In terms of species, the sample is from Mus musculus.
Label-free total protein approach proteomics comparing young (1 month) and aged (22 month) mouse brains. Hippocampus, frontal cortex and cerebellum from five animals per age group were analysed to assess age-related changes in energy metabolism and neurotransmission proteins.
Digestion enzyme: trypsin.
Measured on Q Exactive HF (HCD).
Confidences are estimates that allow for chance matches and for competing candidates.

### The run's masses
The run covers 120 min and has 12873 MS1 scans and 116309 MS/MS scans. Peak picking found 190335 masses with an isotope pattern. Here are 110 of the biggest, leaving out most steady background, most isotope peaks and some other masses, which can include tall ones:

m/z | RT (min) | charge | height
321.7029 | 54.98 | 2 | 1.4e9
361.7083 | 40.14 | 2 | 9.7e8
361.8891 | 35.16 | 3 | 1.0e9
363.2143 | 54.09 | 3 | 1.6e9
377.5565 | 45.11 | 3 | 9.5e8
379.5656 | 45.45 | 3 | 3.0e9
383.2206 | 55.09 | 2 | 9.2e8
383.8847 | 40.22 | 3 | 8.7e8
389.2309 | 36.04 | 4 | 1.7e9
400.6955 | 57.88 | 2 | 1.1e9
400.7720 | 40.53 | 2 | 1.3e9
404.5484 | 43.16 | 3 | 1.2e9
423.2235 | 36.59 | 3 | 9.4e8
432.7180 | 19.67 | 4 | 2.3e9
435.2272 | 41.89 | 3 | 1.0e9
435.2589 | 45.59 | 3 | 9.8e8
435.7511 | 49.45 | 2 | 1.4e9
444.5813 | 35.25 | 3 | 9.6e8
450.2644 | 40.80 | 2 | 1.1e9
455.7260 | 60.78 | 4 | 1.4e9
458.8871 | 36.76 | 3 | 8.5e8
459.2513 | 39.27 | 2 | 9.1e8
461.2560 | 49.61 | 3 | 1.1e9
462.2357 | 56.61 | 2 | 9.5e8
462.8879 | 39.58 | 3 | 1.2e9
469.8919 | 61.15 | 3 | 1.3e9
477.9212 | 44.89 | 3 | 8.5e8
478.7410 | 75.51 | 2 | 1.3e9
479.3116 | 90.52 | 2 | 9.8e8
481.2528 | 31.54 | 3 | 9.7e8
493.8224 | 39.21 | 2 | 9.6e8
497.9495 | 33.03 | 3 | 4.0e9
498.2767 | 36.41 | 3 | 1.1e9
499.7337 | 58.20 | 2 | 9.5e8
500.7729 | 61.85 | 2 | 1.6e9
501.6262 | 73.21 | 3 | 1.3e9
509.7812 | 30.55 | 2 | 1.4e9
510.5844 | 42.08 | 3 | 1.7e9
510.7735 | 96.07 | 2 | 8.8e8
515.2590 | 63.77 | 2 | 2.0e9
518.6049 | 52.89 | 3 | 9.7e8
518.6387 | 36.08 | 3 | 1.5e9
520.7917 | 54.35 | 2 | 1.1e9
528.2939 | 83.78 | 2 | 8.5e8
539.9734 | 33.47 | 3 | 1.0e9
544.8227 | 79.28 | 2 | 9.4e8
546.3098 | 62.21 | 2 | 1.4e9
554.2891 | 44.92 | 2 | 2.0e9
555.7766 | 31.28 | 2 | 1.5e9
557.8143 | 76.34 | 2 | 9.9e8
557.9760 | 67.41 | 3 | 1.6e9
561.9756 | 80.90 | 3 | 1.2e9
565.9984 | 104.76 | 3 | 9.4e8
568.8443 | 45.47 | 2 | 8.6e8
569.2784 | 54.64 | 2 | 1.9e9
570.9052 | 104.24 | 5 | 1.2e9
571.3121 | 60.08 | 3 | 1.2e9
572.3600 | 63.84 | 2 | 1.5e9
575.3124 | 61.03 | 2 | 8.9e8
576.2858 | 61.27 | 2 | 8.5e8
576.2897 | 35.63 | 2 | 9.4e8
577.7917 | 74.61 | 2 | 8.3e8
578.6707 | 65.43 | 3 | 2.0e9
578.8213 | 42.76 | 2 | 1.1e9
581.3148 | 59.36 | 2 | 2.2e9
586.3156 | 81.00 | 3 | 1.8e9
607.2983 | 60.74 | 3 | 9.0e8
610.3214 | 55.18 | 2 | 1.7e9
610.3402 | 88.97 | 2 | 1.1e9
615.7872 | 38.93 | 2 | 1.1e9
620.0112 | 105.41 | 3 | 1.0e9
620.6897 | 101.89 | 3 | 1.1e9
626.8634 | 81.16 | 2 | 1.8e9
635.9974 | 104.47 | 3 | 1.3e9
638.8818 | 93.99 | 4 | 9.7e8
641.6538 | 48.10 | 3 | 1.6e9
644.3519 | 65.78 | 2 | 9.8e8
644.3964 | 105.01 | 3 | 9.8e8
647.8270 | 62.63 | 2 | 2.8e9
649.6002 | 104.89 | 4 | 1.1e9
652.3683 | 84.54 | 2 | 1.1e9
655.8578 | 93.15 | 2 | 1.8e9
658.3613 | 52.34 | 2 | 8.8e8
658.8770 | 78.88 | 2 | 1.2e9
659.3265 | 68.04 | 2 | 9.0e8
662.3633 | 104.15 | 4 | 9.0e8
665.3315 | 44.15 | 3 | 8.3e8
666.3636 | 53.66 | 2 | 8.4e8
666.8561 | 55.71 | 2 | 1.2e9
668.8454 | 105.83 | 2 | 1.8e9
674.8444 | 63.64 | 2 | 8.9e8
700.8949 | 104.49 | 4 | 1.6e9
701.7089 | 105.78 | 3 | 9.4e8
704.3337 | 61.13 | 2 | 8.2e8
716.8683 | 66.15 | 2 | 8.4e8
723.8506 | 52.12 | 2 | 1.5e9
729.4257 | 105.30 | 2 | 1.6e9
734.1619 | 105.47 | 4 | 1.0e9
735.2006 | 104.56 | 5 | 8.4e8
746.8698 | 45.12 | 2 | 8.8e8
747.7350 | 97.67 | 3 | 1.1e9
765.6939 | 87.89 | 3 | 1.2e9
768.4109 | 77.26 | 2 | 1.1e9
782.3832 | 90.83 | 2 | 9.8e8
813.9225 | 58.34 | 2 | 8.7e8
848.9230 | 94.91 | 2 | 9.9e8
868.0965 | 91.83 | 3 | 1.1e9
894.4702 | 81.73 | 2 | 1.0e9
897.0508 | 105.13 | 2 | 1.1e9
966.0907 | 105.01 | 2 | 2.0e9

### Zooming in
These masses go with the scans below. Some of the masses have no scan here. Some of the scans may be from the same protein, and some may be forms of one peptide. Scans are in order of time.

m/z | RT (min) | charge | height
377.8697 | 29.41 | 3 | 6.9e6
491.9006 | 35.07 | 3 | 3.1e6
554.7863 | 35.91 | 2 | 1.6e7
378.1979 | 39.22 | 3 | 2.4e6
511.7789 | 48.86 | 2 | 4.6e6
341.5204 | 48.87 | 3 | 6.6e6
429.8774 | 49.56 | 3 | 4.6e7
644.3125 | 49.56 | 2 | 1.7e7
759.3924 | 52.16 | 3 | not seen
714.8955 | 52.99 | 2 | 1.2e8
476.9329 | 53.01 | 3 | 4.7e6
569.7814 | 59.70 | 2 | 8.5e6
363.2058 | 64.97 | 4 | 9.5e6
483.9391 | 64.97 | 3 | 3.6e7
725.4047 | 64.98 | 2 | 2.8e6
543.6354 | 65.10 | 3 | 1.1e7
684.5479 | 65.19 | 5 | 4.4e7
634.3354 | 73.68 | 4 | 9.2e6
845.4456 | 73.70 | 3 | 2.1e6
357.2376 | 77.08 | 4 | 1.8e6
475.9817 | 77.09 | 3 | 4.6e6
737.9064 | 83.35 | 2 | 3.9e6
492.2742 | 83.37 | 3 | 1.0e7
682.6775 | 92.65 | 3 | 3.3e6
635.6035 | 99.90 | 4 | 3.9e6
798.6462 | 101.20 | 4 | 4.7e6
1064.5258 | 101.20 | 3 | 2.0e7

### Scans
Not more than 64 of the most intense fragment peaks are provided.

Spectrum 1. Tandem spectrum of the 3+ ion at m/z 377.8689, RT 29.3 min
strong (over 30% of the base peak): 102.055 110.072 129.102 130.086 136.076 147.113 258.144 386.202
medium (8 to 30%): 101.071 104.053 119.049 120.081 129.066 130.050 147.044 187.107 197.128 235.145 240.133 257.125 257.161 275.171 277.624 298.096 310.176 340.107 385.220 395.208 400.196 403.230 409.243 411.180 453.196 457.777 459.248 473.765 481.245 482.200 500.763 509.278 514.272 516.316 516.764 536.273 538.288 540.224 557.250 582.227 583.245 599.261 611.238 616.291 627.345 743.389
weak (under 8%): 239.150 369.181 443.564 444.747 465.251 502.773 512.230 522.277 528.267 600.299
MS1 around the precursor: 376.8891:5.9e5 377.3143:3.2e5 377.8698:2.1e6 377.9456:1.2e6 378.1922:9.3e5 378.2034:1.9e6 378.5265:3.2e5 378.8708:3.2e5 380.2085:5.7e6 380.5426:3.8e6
Peptide matches:
* NCRLELQQK	high
Peak labels: y1 at 147.113, y1-H2O at 129.102, y1-NH3 at 130.086, y3-NH3 at 386.202, imm E at 102.055, y2-NH3 at 258.144, imm Q at 101.071, y3-H2O at 385.220, y8++ at 509.278, y4 at 516.316, y2-H2O at 257.161, y2 at 275.171, y3 at 403.230, y5-H2O at 627.345, y8-NH3++ at 500.763, b5-NH3 at 599.261, b5 at 616.291, y7++ at 457.777

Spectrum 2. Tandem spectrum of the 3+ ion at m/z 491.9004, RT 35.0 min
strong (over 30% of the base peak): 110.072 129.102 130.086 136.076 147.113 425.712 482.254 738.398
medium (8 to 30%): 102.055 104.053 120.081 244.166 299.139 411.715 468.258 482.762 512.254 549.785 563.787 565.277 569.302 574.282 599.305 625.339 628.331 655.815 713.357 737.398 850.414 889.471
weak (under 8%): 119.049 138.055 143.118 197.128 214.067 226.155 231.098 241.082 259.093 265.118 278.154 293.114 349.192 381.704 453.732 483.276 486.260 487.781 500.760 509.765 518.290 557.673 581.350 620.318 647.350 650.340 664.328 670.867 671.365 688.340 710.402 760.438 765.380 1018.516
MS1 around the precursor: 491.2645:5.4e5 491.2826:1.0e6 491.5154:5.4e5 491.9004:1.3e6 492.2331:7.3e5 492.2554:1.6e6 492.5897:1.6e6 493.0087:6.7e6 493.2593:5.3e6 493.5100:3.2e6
Peptide matches:
* YYEEELERTNK	high
Peak labels: imm Y at 136.076, y1-H2O at 129.102, y1 at 147.113, y1-NH3 at 130.086, a2 at 299.139, y9-H2O++ at 565.277, y10++ at 655.815, y9++ at 574.282, imm E at 102.055, y7 at 889.471, y8 at 1018.516, y6 at 760.438, y5 at 647.350, y8++ at 509.765, y8-H2O++ at 500.760
Likely interfering peptide: VTRPDSGHLYAMK [z=3] - y2 at 278.154, y3 at 349.192, y4 at 512.254, b5 at 569.302, y5 at 625.339, b7 at 713.357, b8 at 850.414

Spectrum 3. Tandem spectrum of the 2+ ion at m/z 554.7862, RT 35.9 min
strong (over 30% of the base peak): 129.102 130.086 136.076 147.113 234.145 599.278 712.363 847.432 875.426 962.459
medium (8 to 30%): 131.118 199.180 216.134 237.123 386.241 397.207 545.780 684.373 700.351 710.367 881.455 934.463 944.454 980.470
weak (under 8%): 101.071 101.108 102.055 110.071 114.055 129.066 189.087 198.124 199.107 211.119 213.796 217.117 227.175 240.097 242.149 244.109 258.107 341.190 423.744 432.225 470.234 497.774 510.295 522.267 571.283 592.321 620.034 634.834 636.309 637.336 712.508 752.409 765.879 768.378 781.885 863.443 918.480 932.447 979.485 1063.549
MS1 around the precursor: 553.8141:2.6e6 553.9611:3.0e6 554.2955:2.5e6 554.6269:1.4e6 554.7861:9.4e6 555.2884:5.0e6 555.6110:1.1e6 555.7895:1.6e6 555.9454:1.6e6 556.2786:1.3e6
Peptide matches:
* [+42.0106]-AAREELYSK	high
Peak labels: b6 at 712.363, b7 at 875.426, imm Y at 136.076, y2 at 234.145, y1-H2O at 129.102, y1 at 147.113, b5 at 599.278, a7 at 847.432, y1-NH3 at 130.086, b8 at 962.459, y2-H2O at 216.134, a8 at 934.463, p-H2O++ at 545.780, y3 at 397.207, b8-H2O at 944.454, y4 at 510.295, imm E at 102.055, imm K at 101.108, a5 at 571.283, b1 at 114.055, b4 at 470.234, y6 at 768.378, y2-NH3 at 217.117, b3 at 341.190

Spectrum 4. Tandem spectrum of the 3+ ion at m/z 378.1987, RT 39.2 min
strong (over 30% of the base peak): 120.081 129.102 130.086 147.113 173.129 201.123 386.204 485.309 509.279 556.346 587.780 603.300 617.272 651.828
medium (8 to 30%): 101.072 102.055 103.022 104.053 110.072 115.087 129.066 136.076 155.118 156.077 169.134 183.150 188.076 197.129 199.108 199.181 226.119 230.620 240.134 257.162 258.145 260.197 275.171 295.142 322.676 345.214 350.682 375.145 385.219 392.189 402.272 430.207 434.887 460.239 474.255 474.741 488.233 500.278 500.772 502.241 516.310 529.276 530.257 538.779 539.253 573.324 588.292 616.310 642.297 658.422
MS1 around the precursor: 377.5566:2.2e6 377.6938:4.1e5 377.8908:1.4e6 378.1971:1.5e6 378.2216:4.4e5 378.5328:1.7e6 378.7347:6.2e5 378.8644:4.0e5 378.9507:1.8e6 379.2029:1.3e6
Compared with scan 1, the neutral mass is about 0.99 Da heavier. Recurring here: scan 1's y1, y2, y4 and y8++. Shifted by that mass: that scan's b5 to 617.272.
Peptide matches:
* N[+0.9840]CRLELQQK	high
Peak labels: y1-H2O at 129.102, y1 at 147.113, y1-NH3 at 130.086, y8++ at 509.279, b5 at 617.272, y3-NH3 at 386.204, b3 at 375.145, imm Q at 101.072, y2-NH3 at 258.145, imm E at 102.055, y3-H2O at 385.219, b4 at 488.233, int CRLE at 502.241, y4 at 516.310, y2-H2O at 257.162, b3++ at 188.076, y8-H2O++ at 500.278, y2 at 275.171

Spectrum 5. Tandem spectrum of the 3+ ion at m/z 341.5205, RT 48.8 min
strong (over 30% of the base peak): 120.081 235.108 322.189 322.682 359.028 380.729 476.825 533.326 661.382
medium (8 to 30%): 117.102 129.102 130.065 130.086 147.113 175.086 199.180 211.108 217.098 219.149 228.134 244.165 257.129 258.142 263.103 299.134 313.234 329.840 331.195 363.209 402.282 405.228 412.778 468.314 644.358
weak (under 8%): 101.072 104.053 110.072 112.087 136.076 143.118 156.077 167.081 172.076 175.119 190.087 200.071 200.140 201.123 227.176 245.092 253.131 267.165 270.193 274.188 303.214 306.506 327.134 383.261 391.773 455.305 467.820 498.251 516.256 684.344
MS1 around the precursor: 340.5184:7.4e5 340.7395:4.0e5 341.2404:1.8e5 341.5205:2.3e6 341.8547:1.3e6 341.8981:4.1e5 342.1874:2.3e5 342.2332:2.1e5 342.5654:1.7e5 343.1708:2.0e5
Peptide matches:
* DFVQMVRK	high
Peak labels: a2 at 235.108, imm F at 120.081, y5-NH3++ at 322.682, y4 at 533.326, y5 at 661.382, y6++ at 380.729, int VQ at 228.134, y1 at 147.113, y3 at 402.282, y5++ at 331.195, y1-H2O at 129.102, y1-NH3 at 130.086, y5-NH3 at 644.358, b2 at 263.103, y2 at 303.214, y4++ at 267.165, b2-H2O at 245.092, imm Q at 101.072, int VQ-CO at 200.140, imm R-NH3 at 112.087, imm M at 104.053

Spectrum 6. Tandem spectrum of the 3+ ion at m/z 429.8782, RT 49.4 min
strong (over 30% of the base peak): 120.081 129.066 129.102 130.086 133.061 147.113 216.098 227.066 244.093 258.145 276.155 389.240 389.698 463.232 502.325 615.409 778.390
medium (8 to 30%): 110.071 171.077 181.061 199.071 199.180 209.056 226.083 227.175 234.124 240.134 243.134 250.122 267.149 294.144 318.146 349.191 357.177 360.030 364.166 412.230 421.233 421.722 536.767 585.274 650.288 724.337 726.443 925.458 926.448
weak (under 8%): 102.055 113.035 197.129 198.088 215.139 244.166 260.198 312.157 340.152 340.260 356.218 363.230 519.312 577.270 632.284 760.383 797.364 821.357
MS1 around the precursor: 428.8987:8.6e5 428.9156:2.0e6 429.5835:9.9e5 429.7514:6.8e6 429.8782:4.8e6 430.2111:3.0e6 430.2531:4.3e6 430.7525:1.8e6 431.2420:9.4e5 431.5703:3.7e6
Peptide matches:
* TNFFGTRDVCK	high
Peak labels: imm F at 120.081, y1 at 147.113, y1-H2O at 129.102, y7 at 778.390, y1-NH3 at 130.086, y7++ at 389.698, b2 at 216.098, y8++ at 463.232, y8 at 925.458, y9++ at 536.767, y10-NH3++ at 585.274, y2 at 250.122, y3 at 349.191, b2-NH3 at 199.071, b6-H2O at 650.288, y7-H2O at 760.383, b2-H2O at 198.088

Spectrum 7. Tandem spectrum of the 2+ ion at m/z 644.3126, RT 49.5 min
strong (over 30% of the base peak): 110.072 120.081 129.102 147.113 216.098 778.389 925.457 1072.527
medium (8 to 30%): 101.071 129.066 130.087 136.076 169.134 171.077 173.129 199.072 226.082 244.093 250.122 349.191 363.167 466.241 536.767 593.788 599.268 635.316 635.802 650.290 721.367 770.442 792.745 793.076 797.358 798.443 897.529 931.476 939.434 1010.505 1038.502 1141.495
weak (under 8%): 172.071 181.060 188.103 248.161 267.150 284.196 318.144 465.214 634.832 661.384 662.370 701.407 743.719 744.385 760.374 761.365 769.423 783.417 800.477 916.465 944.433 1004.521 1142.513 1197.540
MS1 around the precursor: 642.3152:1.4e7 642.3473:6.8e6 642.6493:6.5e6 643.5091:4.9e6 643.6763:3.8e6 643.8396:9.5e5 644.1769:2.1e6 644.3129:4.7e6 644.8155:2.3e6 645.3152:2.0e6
The same neutral mass as scan 6, in a different charge state and at about the same time. The peaks in common include scan 6's b2, y1, y2, y3, y7, y8 and y9++.
Peptide matches:
* TNFFGTRDVCK	high
Peak labels: b2 at 216.098, y8 at 925.457, y7 at 778.389, y9 at 1072.527, imm F at 120.081, y1 at 147.113, y1-H2O at 129.102, b3 at 363.167, y9++ at 536.767, y1-NH3 at 130.087, y2 at 250.122, b8 at 939.434, p-NH3++ at 635.802, y10++ at 593.788, y3 at 349.191, b9 at 1038.502, b2-NH3 at 199.072, a9 at 1010.505, b6-H2O at 650.290, y6 at 721.367, a2 at 188.103, y7-NH3 at 761.365, y7-H2O at 760.374

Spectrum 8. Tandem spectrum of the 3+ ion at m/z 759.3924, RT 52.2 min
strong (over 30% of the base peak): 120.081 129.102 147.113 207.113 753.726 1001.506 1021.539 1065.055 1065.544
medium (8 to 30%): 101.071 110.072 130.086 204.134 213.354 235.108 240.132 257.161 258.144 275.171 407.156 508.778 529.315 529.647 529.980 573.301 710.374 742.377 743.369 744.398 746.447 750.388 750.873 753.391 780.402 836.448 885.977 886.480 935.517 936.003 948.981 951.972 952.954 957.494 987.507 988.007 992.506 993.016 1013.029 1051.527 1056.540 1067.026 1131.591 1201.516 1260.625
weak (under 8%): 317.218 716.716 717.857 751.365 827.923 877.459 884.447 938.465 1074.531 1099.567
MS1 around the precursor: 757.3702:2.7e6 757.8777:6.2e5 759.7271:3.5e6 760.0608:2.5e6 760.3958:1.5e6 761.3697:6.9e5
Peptide matches:
* FSGDVVLAARDEERGQTAVQK	high
Peak labels: imm F at 120.081, b20++ at 1065.544, b19++ at 1001.506, y19++ at 1021.539, y20++ at 1065.055, y1 at 147.113, p-NH3+++ at 753.726, y1-H2O at 129.102, a2 at 207.113, y16++ 13C at 886.480, b18++ at 951.972, y16++ at 885.977, y1-NH3 at 130.086, b2 at 235.108, y2-NH3 at 258.144, y18++ at 993.016, b10++ at 508.778, b20-H2O++ at 1056.540, y17++ at 935.517, p-H2O+++ at 753.391, y15++ at 836.448, y2-H2O at 257.161, y2 at 275.171, imm Q at 101.071, b19-H2O++ at 992.506, b4 at 407.156, y19-NH3++ at 1013.029, y10++ at 573.301, y20+++ at 710.374, b11 at 1131.591, b12 at 1260.625, y15-NH3++ at 827.923, y16-NH3++ at 877.459

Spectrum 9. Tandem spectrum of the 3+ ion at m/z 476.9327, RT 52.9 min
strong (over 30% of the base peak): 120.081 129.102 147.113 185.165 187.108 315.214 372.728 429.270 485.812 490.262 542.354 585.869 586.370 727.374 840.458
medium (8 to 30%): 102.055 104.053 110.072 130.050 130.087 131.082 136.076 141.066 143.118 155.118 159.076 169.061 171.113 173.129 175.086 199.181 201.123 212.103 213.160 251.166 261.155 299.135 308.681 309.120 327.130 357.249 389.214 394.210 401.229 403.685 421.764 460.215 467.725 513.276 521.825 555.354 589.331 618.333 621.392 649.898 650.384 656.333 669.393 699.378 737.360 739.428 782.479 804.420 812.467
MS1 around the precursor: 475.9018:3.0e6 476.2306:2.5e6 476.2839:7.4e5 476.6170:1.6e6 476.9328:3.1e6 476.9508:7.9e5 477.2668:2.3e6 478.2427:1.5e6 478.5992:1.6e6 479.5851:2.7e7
Peptide matches:
* [+42.0106]-SSSRPVALVTGANK	high
Peak labels: b7 at 727.374, y5 at 490.262, y1-H2O at 129.102, b8 at 840.458, y1 at 147.113, y4 at 389.214, y6 at 589.331, a1 at 102.055, y1-NH3 at 130.087, y2 at 261.155, a8 at 812.467, a7 at 699.378, b6 at 656.333, y2++ at 131.082, b1 at 130.050, b4 at 460.215
Likely interfering peptide: AVLNPTPIK [z=2] - b2 at 171.113, y3 at 357.249, y5 at 555.354, y6 at 669.393, y7 at 782.479

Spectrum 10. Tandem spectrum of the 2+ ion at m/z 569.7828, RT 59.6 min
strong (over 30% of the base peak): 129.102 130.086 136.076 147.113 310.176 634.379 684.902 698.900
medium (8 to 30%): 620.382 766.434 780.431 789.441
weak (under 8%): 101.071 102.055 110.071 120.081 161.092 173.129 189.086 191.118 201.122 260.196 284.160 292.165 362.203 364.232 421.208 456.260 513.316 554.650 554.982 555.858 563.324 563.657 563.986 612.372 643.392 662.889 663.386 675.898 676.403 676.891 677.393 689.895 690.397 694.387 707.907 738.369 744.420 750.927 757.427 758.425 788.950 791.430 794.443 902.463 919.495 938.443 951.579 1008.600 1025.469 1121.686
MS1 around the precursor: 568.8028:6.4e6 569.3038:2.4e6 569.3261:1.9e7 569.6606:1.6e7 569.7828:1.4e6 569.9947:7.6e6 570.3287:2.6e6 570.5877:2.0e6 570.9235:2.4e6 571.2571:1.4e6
Peptide matches: not identified

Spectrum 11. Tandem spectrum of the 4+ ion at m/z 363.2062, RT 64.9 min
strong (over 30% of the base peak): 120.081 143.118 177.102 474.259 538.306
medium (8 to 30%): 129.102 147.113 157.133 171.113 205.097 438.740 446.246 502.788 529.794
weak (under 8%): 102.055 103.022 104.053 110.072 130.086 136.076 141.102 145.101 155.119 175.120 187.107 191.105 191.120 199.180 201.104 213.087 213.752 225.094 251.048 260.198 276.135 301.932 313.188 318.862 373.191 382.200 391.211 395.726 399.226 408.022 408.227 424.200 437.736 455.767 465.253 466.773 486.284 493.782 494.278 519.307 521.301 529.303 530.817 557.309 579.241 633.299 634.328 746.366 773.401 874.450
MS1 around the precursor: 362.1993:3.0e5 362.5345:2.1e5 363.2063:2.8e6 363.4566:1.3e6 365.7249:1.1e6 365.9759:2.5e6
Peptide matches:
* GIGFAITRDLCRK	high
Peak labels: y9++ at 538.306, a2 at 143.118, int GF-CO at 177.102, imm F at 120.081, y8++ at 502.788, int GF at 205.097, y9-NH3++ at 529.794, y1 at 147.113, y1-H2O at 129.102, b2 at 171.113, y1-NH3 at 130.086, y7-NH3++ at 437.736, int GFA at 276.135, y8-H2O++ at 493.782, y4 at 519.307, y7-NH3 at 874.450, y8-NH3++ at 494.278, y9-H2O++ at 529.303, y10+++ at 408.227, y6++ at 395.726

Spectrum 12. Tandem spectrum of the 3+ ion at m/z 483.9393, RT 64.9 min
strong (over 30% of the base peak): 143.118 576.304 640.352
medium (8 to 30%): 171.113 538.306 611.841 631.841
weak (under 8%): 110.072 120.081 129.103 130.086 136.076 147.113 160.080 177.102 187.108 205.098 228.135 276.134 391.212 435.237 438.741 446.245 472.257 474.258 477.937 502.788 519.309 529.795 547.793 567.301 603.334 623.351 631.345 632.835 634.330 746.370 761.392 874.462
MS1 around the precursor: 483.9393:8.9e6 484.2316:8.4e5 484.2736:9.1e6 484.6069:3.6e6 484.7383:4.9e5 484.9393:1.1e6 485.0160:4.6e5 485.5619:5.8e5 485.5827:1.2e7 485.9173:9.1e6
The same neutral mass as scan 11, in a different charge state and at about the same time. Recurring here: scan 11's b2, y1, y4, y8++ and y9++.
Peptide matches:
* GIGFAITRDLCRK	high
Peak labels: y11++ at 640.352, a2 at 143.118, b2 at 171.113, y9++ at 538.306, y11-NH3++ at 631.841, y10++ at 611.841, imm F at 120.081, p-H2O+++ at 477.937, int GF-CO at 177.102, y8++ at 502.788, y11-H2O++ at 631.345, b3 at 228.135, y1-H2O at 129.103, y1 at 147.113, y4 at 519.309, int GFA at 276.134, int GF at 205.098, y1-NH3 at 130.086, b5 at 446.245, y9-NH3++ at 529.795, y7-NH3 at 874.462, y5 at 634.330

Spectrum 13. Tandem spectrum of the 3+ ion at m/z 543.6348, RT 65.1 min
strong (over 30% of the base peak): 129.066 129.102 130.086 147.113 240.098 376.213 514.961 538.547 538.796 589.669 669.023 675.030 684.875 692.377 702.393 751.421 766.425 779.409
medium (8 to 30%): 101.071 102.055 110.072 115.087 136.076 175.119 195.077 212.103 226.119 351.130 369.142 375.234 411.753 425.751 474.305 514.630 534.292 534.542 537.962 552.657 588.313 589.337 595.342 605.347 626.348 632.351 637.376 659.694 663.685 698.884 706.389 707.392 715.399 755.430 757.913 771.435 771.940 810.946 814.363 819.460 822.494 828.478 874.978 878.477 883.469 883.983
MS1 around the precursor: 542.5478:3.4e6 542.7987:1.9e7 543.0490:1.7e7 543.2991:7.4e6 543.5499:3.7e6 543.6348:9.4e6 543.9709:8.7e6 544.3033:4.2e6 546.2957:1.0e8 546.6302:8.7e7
Peptide matches:
* PQGRVVNVSSMVSLR	high
Peak labels: y7 at 779.409, y14++ at 766.425, y6 at 692.377, b7++ at 376.213, y13++ at 702.393, b7 at 751.421, y4 at 474.305, imm Q at 101.071, y5 at 605.347, y5-NH3 at 588.313, y3 at 375.234, y14-NH3++ at 757.913, y1 at 175.119, p-NH3+++ at 537.962, b8++ at 425.751, b2 at 226.119, y8 at 878.477, b6 at 637.376

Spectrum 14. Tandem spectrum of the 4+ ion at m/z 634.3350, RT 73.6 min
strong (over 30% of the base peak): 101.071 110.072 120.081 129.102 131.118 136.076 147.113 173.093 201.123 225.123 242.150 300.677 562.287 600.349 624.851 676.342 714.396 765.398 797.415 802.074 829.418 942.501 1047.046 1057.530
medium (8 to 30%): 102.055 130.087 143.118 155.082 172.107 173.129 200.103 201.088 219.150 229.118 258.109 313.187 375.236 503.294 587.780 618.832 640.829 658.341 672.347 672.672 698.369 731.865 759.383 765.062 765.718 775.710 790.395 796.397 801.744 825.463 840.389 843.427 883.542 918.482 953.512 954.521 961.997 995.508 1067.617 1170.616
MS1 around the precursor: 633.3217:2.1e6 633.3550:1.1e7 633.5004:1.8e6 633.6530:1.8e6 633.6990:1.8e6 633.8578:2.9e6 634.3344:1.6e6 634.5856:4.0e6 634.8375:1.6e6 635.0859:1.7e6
Peptide matches:
* LQAEGLSPRFHQLDIDNPQSIR	high
Peak labels: b2 at 242.150, y5 at 600.349, imm F at 120.081, y5++ at 300.677, y7 at 829.418, imm Q at 101.071, y6 at 714.396, y9 at 1057.530, imm H at 110.072, y20+++ 13C at 765.398, b2-NH3 at 225.123, y8 at 942.501, y18++ at 1047.046, y3 at 375.236, y16++ at 961.997, imm E at 102.055, y4 at 503.294, y15++ at 918.482, y20+++ at 765.062, y10 at 1170.616, b3 at 313.187, b11++ at 618.832, int AEG at 258.109, y11-H2O++ at 640.829, y18+++ at 698.369

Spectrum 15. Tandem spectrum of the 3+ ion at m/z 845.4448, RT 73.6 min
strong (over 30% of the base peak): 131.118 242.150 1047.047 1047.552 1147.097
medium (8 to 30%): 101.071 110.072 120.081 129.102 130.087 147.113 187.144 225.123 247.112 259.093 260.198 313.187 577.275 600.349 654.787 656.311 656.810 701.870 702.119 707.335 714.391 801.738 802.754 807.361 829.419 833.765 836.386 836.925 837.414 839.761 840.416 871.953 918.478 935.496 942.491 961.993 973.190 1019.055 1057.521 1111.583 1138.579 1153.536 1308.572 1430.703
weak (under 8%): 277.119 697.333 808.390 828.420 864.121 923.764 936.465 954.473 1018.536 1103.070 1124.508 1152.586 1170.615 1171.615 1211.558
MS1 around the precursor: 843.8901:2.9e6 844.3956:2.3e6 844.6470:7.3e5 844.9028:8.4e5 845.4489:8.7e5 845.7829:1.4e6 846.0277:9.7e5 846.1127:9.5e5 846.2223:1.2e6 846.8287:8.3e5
Same neutral mass as scan 14, in a different charge state and at about the same time. Recurring here: that scan's y6, y7, y8, y9, y10, y15++, y16++ and y18++.
Peptide matches:
* LQAEGLSPRFHQLDIDNPQSIR	high
Peak labels: y20++ at 1147.097, b2 at 242.150, y18++ 13C at 1047.552, y18++ at 1047.047, y6 at 714.391, y19++ at 1111.583, b9-NH3 at 935.496, y16++ at 961.993, y8 at 942.491, y15++ at 918.478, imm F at 120.081, b2-NH3 at 225.123, y20-NH3++ at 1138.579, b3 at 313.187, y9 at 1057.521, y7 at 829.419, imm H at 110.072, imm Q at 101.071, p-NH3+++ at 839.761, y5 at 600.349, y19-NH3++ at 1103.070, y17++ at 1018.536, b21-H2O++ at 1171.615, y10-H2O at 1152.586, y10 at 1170.615

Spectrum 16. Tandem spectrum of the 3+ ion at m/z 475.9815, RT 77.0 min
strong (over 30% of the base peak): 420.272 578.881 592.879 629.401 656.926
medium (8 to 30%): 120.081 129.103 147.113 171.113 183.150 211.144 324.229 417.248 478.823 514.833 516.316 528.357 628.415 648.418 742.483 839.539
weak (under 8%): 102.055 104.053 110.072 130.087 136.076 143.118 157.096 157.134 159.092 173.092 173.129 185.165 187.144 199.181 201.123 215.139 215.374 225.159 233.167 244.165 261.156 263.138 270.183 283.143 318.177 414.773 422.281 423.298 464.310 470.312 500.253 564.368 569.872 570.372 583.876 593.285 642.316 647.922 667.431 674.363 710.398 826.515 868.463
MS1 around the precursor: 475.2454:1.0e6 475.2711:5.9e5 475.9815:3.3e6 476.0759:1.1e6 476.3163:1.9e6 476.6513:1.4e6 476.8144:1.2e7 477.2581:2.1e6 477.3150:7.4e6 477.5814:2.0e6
Peptide matches:
* IGVTVLSRILARK	high
Peak labels: y12++ at 656.926, y10++ at 578.881, y11++ at 628.415, y1-H2O at 129.103, b2 at 171.113, y9++ at 528.357, y1 at 147.113, y8++ at 478.823, y12-NH3++ at 648.418, y1-NH3 at 130.087, a2 at 143.118, y12-H2O++ at 647.922, y10-NH3++ at 570.372, b3 at 270.183, y7++ at 422.281, b8 at 826.515, int LSRI at 470.312, y10-H2O++ at 569.872

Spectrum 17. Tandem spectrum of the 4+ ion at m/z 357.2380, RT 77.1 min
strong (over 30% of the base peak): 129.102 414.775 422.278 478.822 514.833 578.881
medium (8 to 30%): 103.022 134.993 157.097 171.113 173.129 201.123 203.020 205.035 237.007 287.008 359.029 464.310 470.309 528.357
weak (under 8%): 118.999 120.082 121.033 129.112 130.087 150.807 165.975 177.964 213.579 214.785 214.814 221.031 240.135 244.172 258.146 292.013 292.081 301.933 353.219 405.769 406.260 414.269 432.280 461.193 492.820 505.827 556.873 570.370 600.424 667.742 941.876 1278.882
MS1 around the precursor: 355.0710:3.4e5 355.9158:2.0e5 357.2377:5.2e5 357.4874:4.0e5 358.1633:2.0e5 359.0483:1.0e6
Same neutral mass as scan 16, in a different charge state and at about the same time. The peaks in common include that scan's b2, y7++, y8++, y9++ and y10++.
Peptide matches:
* IGVTVLSRILARK	high
Peak labels: y10++ at 578.881, y8++ at 478.822, y1-H2O at 129.102, y7++ at 422.278, int VT-CO at 173.129, y9++ at 528.357, int GV at 157.097, b9++ at 470.309, b2 at 171.113, int VT at 201.123, b4-H2O at 353.219, y10-NH3++ at 570.370, int GVT at 258.146, int GVT-H2O at 240.135, imm R at 129.112, y5 at 600.424, y4++ at 244.172, y1-NH3 at 130.087

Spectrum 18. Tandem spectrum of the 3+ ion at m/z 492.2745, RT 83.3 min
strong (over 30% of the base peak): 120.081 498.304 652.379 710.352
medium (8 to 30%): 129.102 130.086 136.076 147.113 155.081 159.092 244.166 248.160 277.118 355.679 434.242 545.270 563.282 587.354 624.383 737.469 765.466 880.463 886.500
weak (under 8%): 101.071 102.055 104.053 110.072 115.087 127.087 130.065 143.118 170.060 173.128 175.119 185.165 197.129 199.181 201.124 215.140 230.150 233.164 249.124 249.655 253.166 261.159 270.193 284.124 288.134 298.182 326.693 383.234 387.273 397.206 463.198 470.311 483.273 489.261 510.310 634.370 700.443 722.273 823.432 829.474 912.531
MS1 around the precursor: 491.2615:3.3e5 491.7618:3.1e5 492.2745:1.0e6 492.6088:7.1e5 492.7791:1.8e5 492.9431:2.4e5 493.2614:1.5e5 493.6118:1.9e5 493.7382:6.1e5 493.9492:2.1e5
Peptide matches:
* IRVEPGLFEWTK	high
Peak labels: b6 at 652.379, imm F at 120.081, y5 at 710.352, b4 at 498.304, y4 at 563.282, y3 at 434.242, b7 at 765.466, imm W at 159.092, y1 at 147.113, y2 at 248.160, y1-H2O at 129.102, a7 at 737.469, y1-NH3 at 130.086, a6 at 624.383, int PG at 155.081, y4-H2O at 545.270, int FE at 277.118, y5++ at 355.679, y7 at 880.463, int EPG at 284.124, int FE-CO at 249.124, b5++ at 298.182, b2 at 270.193, b7++ at 383.234, b6-H2O at 634.370, imm E at 102.055, a4 at 470.311, y6 at 823.432, b2-NH3 at 253.166, int WT at 288.134, int LF-CO at 233.164, b6++ at 326.693, int FEW at 463.198, y2-H2O at 230.150, y8++ at 489.261, b4++ at 249.655, b2-NH3++ at 127.087, b8 at 912.531, int EPGL at 397.206, int LF at 261.159

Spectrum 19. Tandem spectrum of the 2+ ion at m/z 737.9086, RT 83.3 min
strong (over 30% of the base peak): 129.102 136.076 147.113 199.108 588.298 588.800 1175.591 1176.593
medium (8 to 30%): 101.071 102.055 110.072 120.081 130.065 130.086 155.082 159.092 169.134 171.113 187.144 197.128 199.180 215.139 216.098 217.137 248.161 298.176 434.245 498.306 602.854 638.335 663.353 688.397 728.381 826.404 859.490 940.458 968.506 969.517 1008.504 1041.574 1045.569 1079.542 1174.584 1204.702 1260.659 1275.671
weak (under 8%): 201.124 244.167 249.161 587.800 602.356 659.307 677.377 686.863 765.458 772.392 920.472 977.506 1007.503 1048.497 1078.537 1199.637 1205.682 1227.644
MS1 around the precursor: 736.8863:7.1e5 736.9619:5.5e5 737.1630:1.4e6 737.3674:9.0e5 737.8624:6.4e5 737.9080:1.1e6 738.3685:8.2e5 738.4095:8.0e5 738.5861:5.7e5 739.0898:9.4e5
The same neutral mass as scan 18, at another charge and at about the same time. The peaks in common include scan 18's b4, b7, y1, y2 and y3.
Peptide matches:
* IRVEPGLFEWTK	fairly high
Peak labels: y1 at 147.113, y1-H2O at 129.102, b9 at 1041.574, imm F at 120.081, imm W at 159.092, y1-NH3 at 130.086, y2 at 248.161, imm E at 102.055, b4 at 498.306, y3 at 434.245, b10 at 1227.644, b7 at 765.458, y8 at 977.506

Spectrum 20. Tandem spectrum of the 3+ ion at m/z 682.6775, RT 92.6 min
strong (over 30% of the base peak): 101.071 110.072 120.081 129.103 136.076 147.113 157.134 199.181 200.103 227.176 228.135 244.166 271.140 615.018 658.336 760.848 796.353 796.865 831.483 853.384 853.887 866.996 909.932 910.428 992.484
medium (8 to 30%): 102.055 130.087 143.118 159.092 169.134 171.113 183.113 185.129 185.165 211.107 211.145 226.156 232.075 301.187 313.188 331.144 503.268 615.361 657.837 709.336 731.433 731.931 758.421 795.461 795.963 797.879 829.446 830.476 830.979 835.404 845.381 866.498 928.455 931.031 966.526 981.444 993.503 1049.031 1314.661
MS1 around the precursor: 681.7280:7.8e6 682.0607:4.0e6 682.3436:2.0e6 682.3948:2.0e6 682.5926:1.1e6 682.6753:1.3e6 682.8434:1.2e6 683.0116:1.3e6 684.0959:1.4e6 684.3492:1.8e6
Peptide matches:
* ILLNACCPGWVRTDMAGPK picked at isotope +1	high
Peak labels: a2 at 199.181, y17++ 13C at 910.428, y16++ 13C at 853.887, b2 at 227.176, y16++ at 853.384, y1 at 147.113, y2 at 244.166, y17++ at 909.932, y1-H2O at 129.103, y15++ at 796.353, y14++ at 760.848, y12++ 13C at 658.336, y12++ at 657.837, y1-NH3 at 130.087, imm W at 159.092, y3 at 301.187, y13++ at 709.336, y5 at 503.268, y2-H2O at 226.156, y12 at 1314.661

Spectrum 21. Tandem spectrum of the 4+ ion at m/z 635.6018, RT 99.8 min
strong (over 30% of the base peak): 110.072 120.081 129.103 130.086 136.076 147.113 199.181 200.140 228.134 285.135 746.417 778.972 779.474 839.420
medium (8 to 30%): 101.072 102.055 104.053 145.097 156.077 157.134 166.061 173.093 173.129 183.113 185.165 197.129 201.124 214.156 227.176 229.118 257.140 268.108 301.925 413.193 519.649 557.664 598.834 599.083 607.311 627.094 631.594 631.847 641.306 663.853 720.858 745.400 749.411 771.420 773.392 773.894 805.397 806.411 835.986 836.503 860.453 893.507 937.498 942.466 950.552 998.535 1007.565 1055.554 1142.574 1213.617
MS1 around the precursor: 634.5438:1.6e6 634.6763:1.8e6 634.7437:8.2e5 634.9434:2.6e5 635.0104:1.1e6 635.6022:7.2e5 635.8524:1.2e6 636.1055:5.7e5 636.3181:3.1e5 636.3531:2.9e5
Peptide matches:
* FHQLDIDNPQSIRALRDFLLK	fairly high
Peak labels: b2 at 285.135, imm F at 120.081, y1 at 147.113, imm H at 110.072, y1-H2O at 129.103, y1-NH3 at 130.086, y13++ 13C at 779.474, y13++ at 778.972, y17++ at 1007.565, b3 at 413.193, b13-H2O++ at 773.894, y20++++ 13C at 599.083, y15++ at 893.507, y20++++ at 598.834, a2 at 257.140, y14++ at 835.986, b5 at 641.306, y13+++ at 519.649, y14+++ at 557.664, imm Q at 101.072

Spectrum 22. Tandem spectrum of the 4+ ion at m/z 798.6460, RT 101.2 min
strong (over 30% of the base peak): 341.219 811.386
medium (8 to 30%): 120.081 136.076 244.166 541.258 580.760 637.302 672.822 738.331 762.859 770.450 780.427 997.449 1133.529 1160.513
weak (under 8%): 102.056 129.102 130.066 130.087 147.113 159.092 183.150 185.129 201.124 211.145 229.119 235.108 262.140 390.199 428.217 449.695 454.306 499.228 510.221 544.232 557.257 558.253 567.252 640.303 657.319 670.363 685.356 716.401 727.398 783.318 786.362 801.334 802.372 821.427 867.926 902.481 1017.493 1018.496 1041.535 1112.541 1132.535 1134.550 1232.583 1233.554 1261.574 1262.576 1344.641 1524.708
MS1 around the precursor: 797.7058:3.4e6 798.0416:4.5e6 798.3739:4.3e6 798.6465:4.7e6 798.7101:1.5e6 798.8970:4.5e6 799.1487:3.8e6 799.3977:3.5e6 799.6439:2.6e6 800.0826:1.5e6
Peptide matches:
* SPEEGAETPVYLALLPPDAEGPHGQFVQDK	fairly high
Peak labels: y15++ at 811.386, imm Y at 136.076, b10 at 997.449, b11 at 1160.513, y15+++ at 541.258, y14++ at 762.859, imm F at 120.081, y16++ at 867.926, b8 at 801.334, y1 at 147.113, y15-H2O++ at 802.372, y10 at 1112.541, y1-H2O at 129.102, b13 at 1344.641, imm E at 102.056, int PPDAE at 510.221, int LA at 185.129, y14 at 1524.708, b8-H2O at 783.318, y1-NH3 at 130.087, y3 at 390.199, int LP at 211.145, y2 at 262.140, int LP-CO at 183.150

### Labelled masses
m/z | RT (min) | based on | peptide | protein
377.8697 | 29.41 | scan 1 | NCRLELQQK | Cbr1
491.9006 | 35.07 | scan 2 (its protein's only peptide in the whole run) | YYEEELERTNK | Ophn1 (rests on one peptide)
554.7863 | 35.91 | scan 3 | [+42.0106]-AAREELYSK | Ubash3b
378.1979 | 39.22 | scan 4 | N[+0.9840]CRLELQQK | Cbr1
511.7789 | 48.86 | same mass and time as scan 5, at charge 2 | DFVQMVRK | Ubash3b
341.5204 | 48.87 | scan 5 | DFVQMVRK | Ubash3b
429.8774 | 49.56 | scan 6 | TNFFGTRDVCK | Cbr1
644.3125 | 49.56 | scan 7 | TNFFGTRDVCK | Cbr1
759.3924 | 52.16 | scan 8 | FSGDVVLAARDEERGQTAVQK | Cbr1
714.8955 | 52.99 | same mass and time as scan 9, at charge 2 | [+42.0106]-SSSRPVALVTGANK | Cbr1
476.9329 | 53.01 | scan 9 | [+42.0106]-SSSRPVALVTGANK | Cbr1
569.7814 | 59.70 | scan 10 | unassigned | -
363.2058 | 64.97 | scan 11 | GIGFAITRDLCRK | Cbr1 (or a close relative)
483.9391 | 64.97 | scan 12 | GIGFAITRDLCRK | Cbr1 (or a close relative)
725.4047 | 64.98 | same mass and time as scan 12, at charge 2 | GIGFAITRDLCRK | Cbr1 (or a close relative)
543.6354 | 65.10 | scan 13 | PQGRVVNVSSMVSLR | Cbr1
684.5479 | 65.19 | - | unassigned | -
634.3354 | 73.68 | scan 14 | LQAEGLSPRFHQLDIDNPQSIR | Cbr1
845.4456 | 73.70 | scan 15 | LQAEGLSPRFHQLDIDNPQSIR | Cbr1
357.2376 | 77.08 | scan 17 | IGVTVLSRILARK | Cbr1
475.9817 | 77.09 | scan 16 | IGVTVLSRILARK | Cbr1
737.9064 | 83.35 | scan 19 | IRVEPGLFEWTK | Ubash3b
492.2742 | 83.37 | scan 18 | IRVEPGLFEWTK | Ubash3b
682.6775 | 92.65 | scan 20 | ILLNACCPGWVRTDMAGPK picked at isotope +1 | Cbr1
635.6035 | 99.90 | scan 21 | FHQLDIDNPQSIRALRDFLLK | Cbr1
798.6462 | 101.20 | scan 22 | SPEEGAETPVYLALLPPDAEGPHGQFVQDK | Cbr1
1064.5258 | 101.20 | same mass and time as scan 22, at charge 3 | SPEEGAETPVYLALLPPDAEGPHGQFVQDK | Cbr1

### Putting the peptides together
- Scans 1, 4, 6, 7, 8, 9, 11, 12, 13, 14, 15, 16, 17, 20, 21 and 22: 11 peptides of Carbonyl reductase [NADPH] 1 (Cbr1, P48758). These scans cover residues 2-79, 113-123, 131-145, 149-157, 199-211, 221-239 and 243-272 of its 277 residues. 1 of the peptides could also come from a close relative.
- Scans 3, 5, 18 and 19: 3 peptides of Ubiquitin-associated and SH3 domain-containing protein B (Ubash3b, Q8BGG7). These scans cover residues 2-10, 482-493 and 586-593 of its 638 residues.